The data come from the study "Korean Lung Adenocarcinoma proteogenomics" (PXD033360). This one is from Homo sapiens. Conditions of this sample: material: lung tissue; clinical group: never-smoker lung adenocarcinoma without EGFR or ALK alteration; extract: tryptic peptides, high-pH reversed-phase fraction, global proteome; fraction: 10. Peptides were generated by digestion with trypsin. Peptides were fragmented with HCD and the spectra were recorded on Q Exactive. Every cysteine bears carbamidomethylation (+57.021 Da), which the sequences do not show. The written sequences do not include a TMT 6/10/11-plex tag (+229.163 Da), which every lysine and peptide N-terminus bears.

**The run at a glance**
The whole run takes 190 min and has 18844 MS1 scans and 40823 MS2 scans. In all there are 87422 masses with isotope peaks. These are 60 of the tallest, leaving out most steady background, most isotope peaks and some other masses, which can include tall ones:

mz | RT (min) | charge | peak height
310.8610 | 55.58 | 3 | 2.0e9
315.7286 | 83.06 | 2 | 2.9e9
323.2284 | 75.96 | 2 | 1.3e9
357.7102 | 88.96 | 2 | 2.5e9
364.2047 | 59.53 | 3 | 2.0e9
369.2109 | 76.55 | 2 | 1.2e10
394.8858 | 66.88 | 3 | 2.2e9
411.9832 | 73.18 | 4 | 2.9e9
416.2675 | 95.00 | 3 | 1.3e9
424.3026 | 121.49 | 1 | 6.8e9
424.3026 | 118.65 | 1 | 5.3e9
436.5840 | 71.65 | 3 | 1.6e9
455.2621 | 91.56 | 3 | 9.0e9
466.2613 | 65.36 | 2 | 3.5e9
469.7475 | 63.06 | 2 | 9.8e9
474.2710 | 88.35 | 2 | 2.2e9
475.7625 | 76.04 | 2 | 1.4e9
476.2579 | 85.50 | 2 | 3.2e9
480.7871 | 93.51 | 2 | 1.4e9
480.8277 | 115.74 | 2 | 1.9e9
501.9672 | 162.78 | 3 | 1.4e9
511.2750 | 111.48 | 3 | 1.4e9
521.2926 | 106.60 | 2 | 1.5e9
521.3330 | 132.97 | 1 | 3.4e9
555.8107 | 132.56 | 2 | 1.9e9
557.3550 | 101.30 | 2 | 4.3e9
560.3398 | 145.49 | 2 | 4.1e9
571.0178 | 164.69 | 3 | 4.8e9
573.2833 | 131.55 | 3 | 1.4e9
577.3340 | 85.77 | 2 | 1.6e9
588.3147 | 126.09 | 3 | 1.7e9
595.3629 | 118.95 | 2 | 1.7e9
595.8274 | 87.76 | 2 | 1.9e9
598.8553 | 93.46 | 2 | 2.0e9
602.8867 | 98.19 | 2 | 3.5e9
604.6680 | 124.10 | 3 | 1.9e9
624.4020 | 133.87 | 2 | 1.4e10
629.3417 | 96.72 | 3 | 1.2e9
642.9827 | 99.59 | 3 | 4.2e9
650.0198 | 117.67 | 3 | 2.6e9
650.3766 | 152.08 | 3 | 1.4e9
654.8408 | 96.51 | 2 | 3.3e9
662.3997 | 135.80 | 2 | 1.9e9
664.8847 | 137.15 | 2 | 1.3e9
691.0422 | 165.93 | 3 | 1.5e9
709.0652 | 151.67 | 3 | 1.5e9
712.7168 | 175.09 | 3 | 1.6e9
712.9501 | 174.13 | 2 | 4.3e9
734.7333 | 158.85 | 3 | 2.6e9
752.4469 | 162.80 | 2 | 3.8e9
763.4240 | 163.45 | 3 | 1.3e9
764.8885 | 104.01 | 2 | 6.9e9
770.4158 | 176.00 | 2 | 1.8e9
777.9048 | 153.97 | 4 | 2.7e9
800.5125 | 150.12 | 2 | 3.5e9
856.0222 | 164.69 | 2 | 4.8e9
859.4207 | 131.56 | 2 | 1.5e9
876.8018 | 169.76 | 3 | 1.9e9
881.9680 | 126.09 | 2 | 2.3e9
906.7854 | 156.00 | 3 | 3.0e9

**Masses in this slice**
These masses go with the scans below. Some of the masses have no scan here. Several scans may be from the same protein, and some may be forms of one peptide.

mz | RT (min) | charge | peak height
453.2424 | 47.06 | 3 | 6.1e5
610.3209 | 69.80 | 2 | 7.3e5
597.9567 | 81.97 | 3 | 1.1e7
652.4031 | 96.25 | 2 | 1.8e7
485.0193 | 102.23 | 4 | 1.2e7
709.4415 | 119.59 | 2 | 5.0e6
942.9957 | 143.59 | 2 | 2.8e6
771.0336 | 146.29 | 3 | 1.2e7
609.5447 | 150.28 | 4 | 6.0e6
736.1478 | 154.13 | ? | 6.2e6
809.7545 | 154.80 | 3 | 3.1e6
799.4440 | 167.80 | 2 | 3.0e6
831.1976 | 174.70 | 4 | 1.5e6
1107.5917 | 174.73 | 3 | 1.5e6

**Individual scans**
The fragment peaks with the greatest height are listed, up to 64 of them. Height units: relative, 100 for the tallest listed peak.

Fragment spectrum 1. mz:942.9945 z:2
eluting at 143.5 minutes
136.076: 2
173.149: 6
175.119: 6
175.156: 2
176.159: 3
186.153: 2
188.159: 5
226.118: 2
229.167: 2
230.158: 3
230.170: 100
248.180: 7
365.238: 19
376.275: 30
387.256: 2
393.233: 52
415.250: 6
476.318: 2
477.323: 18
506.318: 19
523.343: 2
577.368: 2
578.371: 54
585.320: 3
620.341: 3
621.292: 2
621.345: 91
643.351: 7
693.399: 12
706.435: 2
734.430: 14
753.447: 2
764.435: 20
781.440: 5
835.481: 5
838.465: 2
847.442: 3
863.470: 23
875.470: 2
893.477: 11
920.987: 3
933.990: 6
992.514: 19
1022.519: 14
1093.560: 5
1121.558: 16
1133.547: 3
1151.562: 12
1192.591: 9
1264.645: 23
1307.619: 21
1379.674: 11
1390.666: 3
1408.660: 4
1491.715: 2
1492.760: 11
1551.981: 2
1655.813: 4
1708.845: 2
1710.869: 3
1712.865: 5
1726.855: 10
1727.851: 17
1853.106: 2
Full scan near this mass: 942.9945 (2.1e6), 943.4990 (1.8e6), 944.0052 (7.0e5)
Proposed peptides: {"YLDLEEEADTTK": "near certain, 99%"}
From: BAG family molecular chaperone regulator 5 (BAG5, Q9UL15)
Explained peaks: 136.076 [Imm-Y], 230.170 [tag ion], 365.238 [a1], 376.275 [y1], 393.233 [b1], 477.323 [y2], 506.318 [b2], 578.371 [y3], 621.345 [b3], 693.399 [y4], 706.435 [a4], 734.430 [b4], 764.435 [y5], 835.481 [a5], 863.470 [b5], 875.470 [y6-H2O], 893.477 [y6], 933.990 [p-H2O++], 992.514 [b6], 1022.519 [y7], 1093.560 [a7], 1121.558 [b7], 1133.547 [y8-H2O], 1151.562 [y8], 1192.591 [b8], 1264.645 [y9], 1307.619 [b9], 1379.674 [y10], 1390.666 [b10-H2O], 1408.660 [b10], 1491.715 [b11-H2O], 1492.760 [y11]

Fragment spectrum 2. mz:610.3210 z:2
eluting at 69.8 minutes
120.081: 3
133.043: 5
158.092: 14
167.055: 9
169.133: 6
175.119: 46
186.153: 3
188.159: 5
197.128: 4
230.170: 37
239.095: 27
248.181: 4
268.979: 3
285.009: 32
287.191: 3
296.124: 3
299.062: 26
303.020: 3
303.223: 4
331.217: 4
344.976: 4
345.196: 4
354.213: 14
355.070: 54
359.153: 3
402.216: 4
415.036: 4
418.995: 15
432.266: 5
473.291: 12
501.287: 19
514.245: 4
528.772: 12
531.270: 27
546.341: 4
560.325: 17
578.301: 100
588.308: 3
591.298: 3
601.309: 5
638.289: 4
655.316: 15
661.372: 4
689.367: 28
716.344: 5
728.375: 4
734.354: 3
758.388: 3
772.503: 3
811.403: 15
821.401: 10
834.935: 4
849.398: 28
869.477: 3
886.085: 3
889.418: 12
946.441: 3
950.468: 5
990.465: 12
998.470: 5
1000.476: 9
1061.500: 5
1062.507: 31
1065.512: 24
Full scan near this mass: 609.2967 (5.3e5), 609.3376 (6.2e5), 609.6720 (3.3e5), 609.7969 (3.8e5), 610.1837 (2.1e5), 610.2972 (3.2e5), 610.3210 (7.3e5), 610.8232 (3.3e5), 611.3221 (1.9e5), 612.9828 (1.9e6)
Proposed peptides: {"TTQECPVR": "very likely, 90%"}
From: Protein WWC2 (WWC2, Q6AWC2)
Explained peaks: 133.043 [Imm-C(cam)], 158.092 [y1-NH3], 175.119 [y1], 230.170 [tag ion], 303.223 [a1], 331.217 [b1], 354.213 [y3-NH3], 359.153 [internal TQE], 432.266 [b2], 514.245 [y4-NH3], 531.270 [y4], 560.325 [b3], 601.309 [p-H2O++], 661.372 [a4], 689.367 [b4], 821.401 [a5], 849.398 [b5], 889.418 [y7], 946.441 [b6]

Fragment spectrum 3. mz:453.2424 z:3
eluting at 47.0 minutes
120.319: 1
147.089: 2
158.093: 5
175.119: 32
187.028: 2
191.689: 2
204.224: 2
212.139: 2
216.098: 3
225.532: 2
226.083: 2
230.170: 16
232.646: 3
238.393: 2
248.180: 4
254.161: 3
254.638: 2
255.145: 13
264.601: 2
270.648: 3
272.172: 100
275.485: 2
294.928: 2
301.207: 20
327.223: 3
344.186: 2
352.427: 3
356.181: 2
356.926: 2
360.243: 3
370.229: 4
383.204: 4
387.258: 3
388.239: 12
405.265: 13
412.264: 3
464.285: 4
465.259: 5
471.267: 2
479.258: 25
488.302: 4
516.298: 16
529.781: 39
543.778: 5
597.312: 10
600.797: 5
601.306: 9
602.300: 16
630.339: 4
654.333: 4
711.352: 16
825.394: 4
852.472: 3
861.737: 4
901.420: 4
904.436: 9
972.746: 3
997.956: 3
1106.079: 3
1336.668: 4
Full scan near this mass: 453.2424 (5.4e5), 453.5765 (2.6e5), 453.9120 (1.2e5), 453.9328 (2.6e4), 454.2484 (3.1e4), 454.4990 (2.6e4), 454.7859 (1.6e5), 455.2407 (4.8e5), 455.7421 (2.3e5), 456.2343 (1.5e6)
Proposed peptides: {"ASQNGGGREPR": "very likely, 95%"}
From: Histone-lysine N-methyltransferase PRDM16 (PRDM16, Q9HAZ2)
Explained peaks: 158.093 [y1-NH3], 175.119 [y1], 216.098 [internal SQ], 230.170 [tag ion], 254.161 [y2-H2O], 255.145 [y2-NH3], 270.648 [y4-NH3++], 272.172 [y2], 301.207 [b1], 356.181 [y7-NH3++], 360.243 [a2], 370.229 [b2-H2O], 383.204 [y3-H2O], 388.239 [b2], 479.258 [b8++], 488.302 [a3], 516.298 [b3], 543.778 [b9++], 597.312 [y5-NH3], 630.339 [b4], 654.333 [y6-NH3], 711.352 [y7-NH3], 825.394 [y8-NH3]

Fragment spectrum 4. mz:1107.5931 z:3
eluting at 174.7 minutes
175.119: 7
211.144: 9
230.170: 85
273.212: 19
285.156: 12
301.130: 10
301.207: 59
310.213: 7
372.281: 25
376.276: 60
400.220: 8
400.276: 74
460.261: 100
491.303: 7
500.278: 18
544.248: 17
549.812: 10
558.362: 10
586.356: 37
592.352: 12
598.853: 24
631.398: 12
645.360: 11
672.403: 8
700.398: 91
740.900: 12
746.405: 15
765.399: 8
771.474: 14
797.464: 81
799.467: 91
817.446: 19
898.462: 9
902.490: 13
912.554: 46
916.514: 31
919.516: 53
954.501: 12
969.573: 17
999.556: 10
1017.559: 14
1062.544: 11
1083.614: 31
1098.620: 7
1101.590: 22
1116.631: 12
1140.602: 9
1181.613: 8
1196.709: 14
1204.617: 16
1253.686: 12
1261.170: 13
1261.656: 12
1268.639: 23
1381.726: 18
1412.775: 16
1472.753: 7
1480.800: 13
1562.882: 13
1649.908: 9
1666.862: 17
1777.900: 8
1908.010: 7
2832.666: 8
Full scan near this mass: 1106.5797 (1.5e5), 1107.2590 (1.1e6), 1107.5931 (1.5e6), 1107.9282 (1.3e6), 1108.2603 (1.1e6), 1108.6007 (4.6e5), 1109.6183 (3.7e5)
Proposed peptides: {"AVWNVLGNLSEIQGEVLSFDGNRTDK at M+1": "near certain, 99%"}
From: BAG family molecular chaperone regulator 5 (BAG5, Q9UL15)
Explained peaks: 230.170 [tag ion], 273.212 [a1], 285.156 [internal LGN], 301.130 [internal WN], 301.207 [b1], 372.281 [a2], 376.276 [y1], 400.276 [b2], 460.261 [y6++], 491.303 [y2], 558.362 [a3], 586.356 [b3], 592.352 [y3], 672.403 [a4], 700.398 [b4], 740.900 [y11++], 771.474 [a5], 799.467 [b5], 902.490 [y6-NH3], 912.554 [b6], 919.516 [y6], 954.501 [y15++], 969.573 [b7], 1062.544 [y17++], 1083.614 [b8], 1101.590 [p-NH3+++], 1181.613 [y8], 1196.709 [b9], 1204.617 [y20++], 1261.170 [y21++], 1268.639 [y9], 1381.726 [y10], 1412.775 [b11], 1472.753 [b25++], 1480.800 [y11], 1666.862 [y13], 1777.900 [y14-NH3], 1908.010 [y15]

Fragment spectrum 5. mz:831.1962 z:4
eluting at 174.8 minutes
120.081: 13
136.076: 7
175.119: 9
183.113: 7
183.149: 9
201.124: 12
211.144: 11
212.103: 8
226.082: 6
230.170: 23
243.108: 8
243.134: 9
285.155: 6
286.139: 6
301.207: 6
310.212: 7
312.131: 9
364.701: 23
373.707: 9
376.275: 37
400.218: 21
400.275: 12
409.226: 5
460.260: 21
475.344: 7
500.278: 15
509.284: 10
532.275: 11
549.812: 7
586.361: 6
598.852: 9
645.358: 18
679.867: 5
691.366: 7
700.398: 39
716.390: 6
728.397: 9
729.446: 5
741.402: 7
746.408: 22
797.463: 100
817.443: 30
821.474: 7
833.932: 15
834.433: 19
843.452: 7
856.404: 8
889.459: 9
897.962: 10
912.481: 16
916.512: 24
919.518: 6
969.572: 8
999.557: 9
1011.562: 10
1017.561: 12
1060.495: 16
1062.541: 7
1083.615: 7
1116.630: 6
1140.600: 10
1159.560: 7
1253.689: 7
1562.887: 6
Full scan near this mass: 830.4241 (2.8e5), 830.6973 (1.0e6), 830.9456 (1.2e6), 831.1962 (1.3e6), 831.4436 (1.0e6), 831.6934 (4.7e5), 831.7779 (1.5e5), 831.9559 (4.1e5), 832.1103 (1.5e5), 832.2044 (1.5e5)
Proposed peptides: {"AVWNVLGNLSEIQGEVLSFDGNRTDK at M+2": "very likely, 90%"}
From: BAG family molecular chaperone regulator 5 (BAG5, Q9UL15)
Explained peaks: 120.081 [Imm-F], 230.170 [tag ion], 285.155 [internal LGN], 286.139 [internal GEV], 301.207 [b1], 376.275 [y1], 400.275 [b2], 460.260 [y6++], 691.366 [y10++], 700.398 [b4], 833.932 [y13++], 834.433 [y13++ iso1], 897.962 [y14++], 919.518 [y6], 969.572 [b7], 1062.541 [y17++], 1083.615 [b8]

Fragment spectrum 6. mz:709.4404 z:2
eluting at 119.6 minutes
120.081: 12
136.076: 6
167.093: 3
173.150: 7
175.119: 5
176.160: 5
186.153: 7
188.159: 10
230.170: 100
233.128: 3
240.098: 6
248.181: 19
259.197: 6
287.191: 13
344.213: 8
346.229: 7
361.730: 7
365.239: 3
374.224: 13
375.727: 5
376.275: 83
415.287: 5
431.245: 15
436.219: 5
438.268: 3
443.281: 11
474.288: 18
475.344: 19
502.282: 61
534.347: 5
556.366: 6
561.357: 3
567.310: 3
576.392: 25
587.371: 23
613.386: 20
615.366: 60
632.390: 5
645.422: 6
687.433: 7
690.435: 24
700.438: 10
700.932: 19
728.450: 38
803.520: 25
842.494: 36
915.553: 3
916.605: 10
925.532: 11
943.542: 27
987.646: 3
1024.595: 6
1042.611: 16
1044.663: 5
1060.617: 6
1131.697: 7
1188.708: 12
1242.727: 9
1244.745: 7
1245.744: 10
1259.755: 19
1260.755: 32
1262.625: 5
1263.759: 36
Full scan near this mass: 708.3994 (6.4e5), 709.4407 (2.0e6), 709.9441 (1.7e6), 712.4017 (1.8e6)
Proposed peptides: {"GSGAILNTVK": "near certain, 99%"}
From: DENN domain-containing protein 1A (DENND1A, Q8TEH3)
Explained peaks: 230.170 [tag ion], 259.197 [a1], 287.191 [b1], 346.229 [a2], 374.224 [b2], 376.275 [y1], 431.245 [b3], 474.288 [a4], 475.344 [y2], 502.282 [b4], 576.392 [y3], 587.371 [a5], 615.366 [b5], 690.435 [y4], 700.438 [p-H2O++], 700.932 [p-NH3++], 728.450 [b6], 803.520 [y5], 842.494 [b7], 916.605 [y6], 925.532 [b8-H2O], 943.542 [b8], 987.646 [y7], 1024.595 [b9-H2O], 1042.611 [b9], 1044.663 [y8], 1131.697 [y9]

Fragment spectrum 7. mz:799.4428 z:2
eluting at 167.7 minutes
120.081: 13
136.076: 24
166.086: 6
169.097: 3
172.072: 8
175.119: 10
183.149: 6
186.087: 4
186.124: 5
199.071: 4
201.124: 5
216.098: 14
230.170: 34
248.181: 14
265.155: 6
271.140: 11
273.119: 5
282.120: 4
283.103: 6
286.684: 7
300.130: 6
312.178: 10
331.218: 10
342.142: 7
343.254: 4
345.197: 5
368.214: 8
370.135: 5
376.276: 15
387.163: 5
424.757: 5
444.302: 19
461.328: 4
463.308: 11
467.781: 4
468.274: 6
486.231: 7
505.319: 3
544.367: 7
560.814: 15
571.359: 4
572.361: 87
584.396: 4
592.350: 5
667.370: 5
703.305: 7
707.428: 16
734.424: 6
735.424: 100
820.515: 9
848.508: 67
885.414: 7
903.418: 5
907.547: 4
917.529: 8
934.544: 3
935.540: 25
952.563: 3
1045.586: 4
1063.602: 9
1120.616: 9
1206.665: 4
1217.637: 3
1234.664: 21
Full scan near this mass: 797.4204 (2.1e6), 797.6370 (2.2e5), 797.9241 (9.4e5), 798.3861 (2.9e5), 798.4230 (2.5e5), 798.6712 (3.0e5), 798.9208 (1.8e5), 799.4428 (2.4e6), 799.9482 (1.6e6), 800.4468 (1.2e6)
Proposed peptides: {"TLQYLSQGNVVF": "near certain, 99%"}
From: Small ribosomal subunit protein mS25 (MRPS25, P82663)
Explained peaks: 120.081 [Imm-F], 136.076 [Imm-Y], 166.086 [y1], 172.072 [internal GN], 186.087 [internal QG], 201.124 [internal LS], 216.098 [internal SQ], 230.170 [tag ion], 265.155 [y2], 271.140 [internal GNV], 273.119 [internal SQG], 300.130 [internal QGN], 331.218 [b1], 387.163 [internal SQGN], 444.302 [b2], 544.367 [a3], 572.361 [b3], 707.428 [a4], 735.424 [b4], 820.515 [a5], 848.508 [b5], 907.547 [a6], 917.529 [b6-H2O], 935.540 [b6], 1045.586 [b7-H2O], 1063.602 [b7], 1120.616 [b8], 1206.665 [a9], 1217.637 [b9-NH3], 1234.664 [b9]

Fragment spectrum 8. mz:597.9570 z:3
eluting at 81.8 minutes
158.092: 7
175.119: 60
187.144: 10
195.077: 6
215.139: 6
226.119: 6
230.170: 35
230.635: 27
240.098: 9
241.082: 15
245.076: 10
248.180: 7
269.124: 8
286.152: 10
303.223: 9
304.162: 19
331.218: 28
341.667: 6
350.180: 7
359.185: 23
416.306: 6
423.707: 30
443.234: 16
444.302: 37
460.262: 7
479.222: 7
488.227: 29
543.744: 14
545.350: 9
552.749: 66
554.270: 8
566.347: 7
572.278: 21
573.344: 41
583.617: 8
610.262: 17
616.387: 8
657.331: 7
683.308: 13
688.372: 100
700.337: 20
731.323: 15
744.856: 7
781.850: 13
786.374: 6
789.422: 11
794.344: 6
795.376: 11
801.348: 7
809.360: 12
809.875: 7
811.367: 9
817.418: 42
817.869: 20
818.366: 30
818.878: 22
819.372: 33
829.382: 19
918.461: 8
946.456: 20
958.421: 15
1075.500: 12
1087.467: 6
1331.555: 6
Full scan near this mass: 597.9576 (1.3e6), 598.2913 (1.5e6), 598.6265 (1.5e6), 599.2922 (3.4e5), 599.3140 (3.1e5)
Proposed peptides: {"TLEDEEEQERER": "near certain, 99%"}
From: Ladinin-1 (LAD1, O00515)
Explained peaks: 158.092 [y1-NH3], 175.119 [y1], 230.170 [tag ion], 230.635 [y3++], 245.076 [internal ED], 286.152 [y2-H2O], 303.223 [a1], 304.162 [y2], 331.218 [b1], 350.180 [y5-H2O++], 359.185 [y5++], 416.306 [a2], 423.707 [y6++], 443.234 [y3-NH3], 444.302 [b2], 460.262 [y3], 479.222 [y7-H2O++], 488.227 [y7++], 543.744 [y8-H2O++], 545.350 [a3], 552.749 [y8++], 572.278 [y4-NH3], 573.344 [b3], 610.262 [y9++], 688.372 [b4], 700.337 [y5-NH3], 731.323 [y11++], 744.856 [b10++], 789.422 [a5], 817.418 [b5], 829.382 [y6-NH3], 918.461 [a6], 946.456 [b6], 958.421 [y7-NH3], 1075.500 [b7], 1087.467 [y8-NH3]

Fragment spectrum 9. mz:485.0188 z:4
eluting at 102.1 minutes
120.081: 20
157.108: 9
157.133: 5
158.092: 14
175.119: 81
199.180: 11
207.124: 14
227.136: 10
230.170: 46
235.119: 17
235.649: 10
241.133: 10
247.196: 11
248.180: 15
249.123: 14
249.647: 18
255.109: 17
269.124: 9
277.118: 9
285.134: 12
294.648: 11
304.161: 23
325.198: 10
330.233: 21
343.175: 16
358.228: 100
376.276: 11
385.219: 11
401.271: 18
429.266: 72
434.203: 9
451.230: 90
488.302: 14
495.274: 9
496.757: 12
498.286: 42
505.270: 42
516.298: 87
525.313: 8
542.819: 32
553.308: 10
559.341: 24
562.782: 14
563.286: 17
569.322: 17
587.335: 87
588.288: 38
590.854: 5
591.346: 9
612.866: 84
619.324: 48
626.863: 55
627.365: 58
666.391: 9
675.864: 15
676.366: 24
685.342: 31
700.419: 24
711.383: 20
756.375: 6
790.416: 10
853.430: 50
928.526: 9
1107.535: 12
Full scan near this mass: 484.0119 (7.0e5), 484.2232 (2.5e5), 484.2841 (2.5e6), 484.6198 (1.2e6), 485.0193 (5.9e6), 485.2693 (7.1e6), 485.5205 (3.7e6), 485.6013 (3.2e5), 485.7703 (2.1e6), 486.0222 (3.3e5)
Proposed peptides: {"QASALIDRPAPHFER": "near certain, 99%"}
From: Protein 4.1 (EPB41, P11171)
Explained peaks: 120.081 [Imm-F], 157.108 [y1-H2O], 158.092 [y1-NH3], 175.119 [y1], 207.124 [internal PH-CO], 230.170 [tag ion], 235.119 [internal PH], 249.123 [internal FE-CO], 277.118 [internal FE], 285.134 [internal HF], 294.648 [y4++], 304.161 [y2], 325.198 [internal RPA], 330.233 [a1], 343.175 [y5++], 358.228 [b1], 385.219 [internal IDR], 401.271 [a2], 429.266 [b2], 434.203 [y3-NH3], 451.230 [y3], 488.302 [a3], 496.757 [y8-NH3++], 498.286 [b3-H2O], 505.270 [y8++], 516.298 [b3], 542.819 [b8++], 559.341 [a4], 562.782 [y9++], 563.286 [y9++ iso1], 569.322 [b4-H2O], 587.335 [b4], 588.288 [y4], 591.346 [b9++], 619.324 [y10++], 626.863 [b10++], 627.365 [b10++ iso1], 666.391 [b11-H2O++], 675.864 [y11++], 676.366 [y11++ iso1], 685.342 [y5], 700.419 [b5], 711.383 [y12++], 756.375 [y6], 790.416 [y14++], 853.430 [y7], 928.526 [b7], 1107.535 [y9-NH3]

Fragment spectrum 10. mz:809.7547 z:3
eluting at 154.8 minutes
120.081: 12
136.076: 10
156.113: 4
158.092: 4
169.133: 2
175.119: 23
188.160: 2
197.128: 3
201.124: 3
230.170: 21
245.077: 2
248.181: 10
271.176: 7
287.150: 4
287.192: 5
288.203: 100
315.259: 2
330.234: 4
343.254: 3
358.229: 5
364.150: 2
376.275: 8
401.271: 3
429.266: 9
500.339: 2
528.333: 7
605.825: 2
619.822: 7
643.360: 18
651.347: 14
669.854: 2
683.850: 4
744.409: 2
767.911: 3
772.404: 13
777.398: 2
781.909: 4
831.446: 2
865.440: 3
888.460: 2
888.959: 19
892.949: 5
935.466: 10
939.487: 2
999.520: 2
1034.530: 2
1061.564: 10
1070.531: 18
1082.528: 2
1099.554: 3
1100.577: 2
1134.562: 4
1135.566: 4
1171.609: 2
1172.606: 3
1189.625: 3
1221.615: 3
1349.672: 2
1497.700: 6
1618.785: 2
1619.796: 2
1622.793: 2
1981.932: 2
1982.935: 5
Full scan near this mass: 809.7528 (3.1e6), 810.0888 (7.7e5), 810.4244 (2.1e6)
Proposed peptides: {"GAAVDEYFRQPVVDTFDIR": "near certain, 99%"}
From: Histone-arginine methyltransferase CARM1 (CARM1, Q86X55)
Explained peaks: 120.081 [Imm-F], 136.076 [Imm-Y], 158.092 [y1-NH3], 169.133 [internal PV-CO], 175.119 [y1], 197.128 [internal PV], 230.170 [tag ion], 245.077 [internal DE], 271.176 [y2-NH3], 287.192 [b1], 288.203 [y2], 330.234 [a2], 358.229 [b2], 364.150 [internal DTF], 401.271 [a3], 429.266 [b3], 500.339 [a4], 528.333 [b4], 619.822 [b9++], 643.360 [b5], 651.347 [y5], 683.850 [b10++], 744.409 [a6], 772.404 [b6], 781.909 [b12++], 831.446 [b13++], 865.440 [y7], 888.959 [b14++], 892.949 [y14++], 935.466 [b7], 939.487 [b15++], 1061.564 [y9], 1070.531 [b17++], 1082.528 [b8], 1171.609 [y10-H2O], 1172.606 [y10-H2O iso1], 1189.625 [y10], 1221.615 [b9-NH3], 1349.672 [b10-NH3]

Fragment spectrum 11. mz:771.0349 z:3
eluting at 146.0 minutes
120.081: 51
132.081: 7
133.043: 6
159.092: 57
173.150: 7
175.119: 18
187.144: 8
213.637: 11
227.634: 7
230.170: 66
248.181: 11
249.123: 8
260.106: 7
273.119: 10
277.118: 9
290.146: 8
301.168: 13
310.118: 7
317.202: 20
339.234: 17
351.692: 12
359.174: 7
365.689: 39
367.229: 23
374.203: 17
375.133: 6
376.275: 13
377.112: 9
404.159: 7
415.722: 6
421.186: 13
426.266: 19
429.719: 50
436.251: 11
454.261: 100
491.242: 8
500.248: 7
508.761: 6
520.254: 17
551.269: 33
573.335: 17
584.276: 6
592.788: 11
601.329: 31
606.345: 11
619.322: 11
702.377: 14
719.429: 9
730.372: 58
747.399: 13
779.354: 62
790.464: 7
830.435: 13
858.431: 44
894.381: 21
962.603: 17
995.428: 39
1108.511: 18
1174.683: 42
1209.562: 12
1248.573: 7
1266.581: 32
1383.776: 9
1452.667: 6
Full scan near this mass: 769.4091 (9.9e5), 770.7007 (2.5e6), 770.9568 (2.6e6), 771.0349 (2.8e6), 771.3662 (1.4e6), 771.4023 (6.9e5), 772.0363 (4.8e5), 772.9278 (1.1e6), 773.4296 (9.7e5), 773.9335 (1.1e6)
Proposed peptides: unidentified

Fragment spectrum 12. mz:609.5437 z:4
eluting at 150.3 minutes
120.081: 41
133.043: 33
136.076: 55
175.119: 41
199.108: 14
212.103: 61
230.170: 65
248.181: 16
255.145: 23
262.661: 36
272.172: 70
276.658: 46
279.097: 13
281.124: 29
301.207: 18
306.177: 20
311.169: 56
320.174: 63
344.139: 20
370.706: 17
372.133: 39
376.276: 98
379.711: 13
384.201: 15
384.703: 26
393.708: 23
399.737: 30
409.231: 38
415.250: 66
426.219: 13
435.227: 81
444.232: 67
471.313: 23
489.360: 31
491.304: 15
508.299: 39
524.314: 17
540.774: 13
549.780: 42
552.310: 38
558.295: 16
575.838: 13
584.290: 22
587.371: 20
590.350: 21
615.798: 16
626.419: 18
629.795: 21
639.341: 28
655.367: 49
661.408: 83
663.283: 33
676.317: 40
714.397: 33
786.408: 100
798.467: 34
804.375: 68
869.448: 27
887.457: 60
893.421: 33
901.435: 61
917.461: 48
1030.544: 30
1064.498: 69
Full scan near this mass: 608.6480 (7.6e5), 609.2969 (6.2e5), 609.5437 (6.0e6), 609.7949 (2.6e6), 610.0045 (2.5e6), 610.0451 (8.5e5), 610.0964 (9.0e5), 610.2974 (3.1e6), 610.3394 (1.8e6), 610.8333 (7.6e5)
Proposed peptides: {"ANHSFTPNCIYDMFVHPR": "near certain, 99%"}
From: Histone-lysine N-methyltransferase SETD7 (SETD7, Q8WTS6)
Explained peaks: 120.081 [Imm-F], 133.043 [Imm-C(cam)], 136.076 [Imm-Y], 175.119 [y1], 199.108 [internal TP], 212.103 [internal PN], 230.170 [tag ion], 255.145 [y2-NH3], 272.172 [y2], 276.658 [b3++], 279.097 [internal YD], 301.207 [b1], 311.169 [b4-H2O++], 320.174 [b4++], 372.133 [internal PNC], 384.201 [internal FVH], 384.703 [b5-H2O++], 393.708 [b5++], 409.231 [y3], 415.250 [b2], 435.227 [b6-H2O++], 444.232 [b6++], 508.299 [y4], 524.314 [a3], 540.774 [b8-H2O++], 549.780 [b8++], 552.310 [b3], 629.795 [b9++], 639.341 [b4], 655.367 [y5], 786.408 [b5], 869.448 [b6-H2O], 887.457 [b6], 901.435 [y7], 1064.498 [y8]
Probably co-isolated: AEMDQILHGLDK (3+), giving 376.276 [y1], 491.304 [y2], 661.408 [y4], 676.317 [b4], 798.467 [y5], 804.375 [b5], 917.461 [b6], 1030.544 [b7]

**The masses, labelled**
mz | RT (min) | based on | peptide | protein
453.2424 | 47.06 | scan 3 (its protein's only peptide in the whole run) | ASQNGGGREPR | PRDM16 (rests on one peptide)
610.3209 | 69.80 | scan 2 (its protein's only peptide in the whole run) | TTQECPVR | WWC2 (rests on one peptide)
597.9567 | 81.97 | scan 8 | TLEDEEEQERER | LAD1
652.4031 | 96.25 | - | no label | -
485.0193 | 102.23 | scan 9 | QASALIDRPAPHFER | EPB41
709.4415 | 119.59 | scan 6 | GSGAILNTVK | DENND1A
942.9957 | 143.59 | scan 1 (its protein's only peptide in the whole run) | YLDLEEEADTTK | BAG5 (rests on one peptide)
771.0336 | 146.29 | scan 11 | no label | -
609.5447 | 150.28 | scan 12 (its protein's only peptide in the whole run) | ANHSFTPNCIYDMFVHPR | SETD7 (rests on one peptide)
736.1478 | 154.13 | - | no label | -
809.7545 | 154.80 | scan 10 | GAAVDEYFRQPVVDTFDIR | CARM1
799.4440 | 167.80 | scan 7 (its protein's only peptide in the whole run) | TLQYLSQGNVVF | MRPS25 (rests on one peptide)
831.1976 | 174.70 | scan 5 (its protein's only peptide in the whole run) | AVWNVLGNLSEIQGEVLSFDGNRTDK at M+2 | BAG5 (rests on one peptide)
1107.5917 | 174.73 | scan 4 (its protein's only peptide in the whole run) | AVWNVLGNLSEIQGEVLSFDGNRTDK at M+1 | BAG5 (rests on one peptide)

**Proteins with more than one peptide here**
- Scans 1, 4 and 5: 2 peptides of BAG family molecular chaperone regulator 5 (BAG5, Q9UL15). These scans cover residues 255-266 and 368-393 of its 447 residues.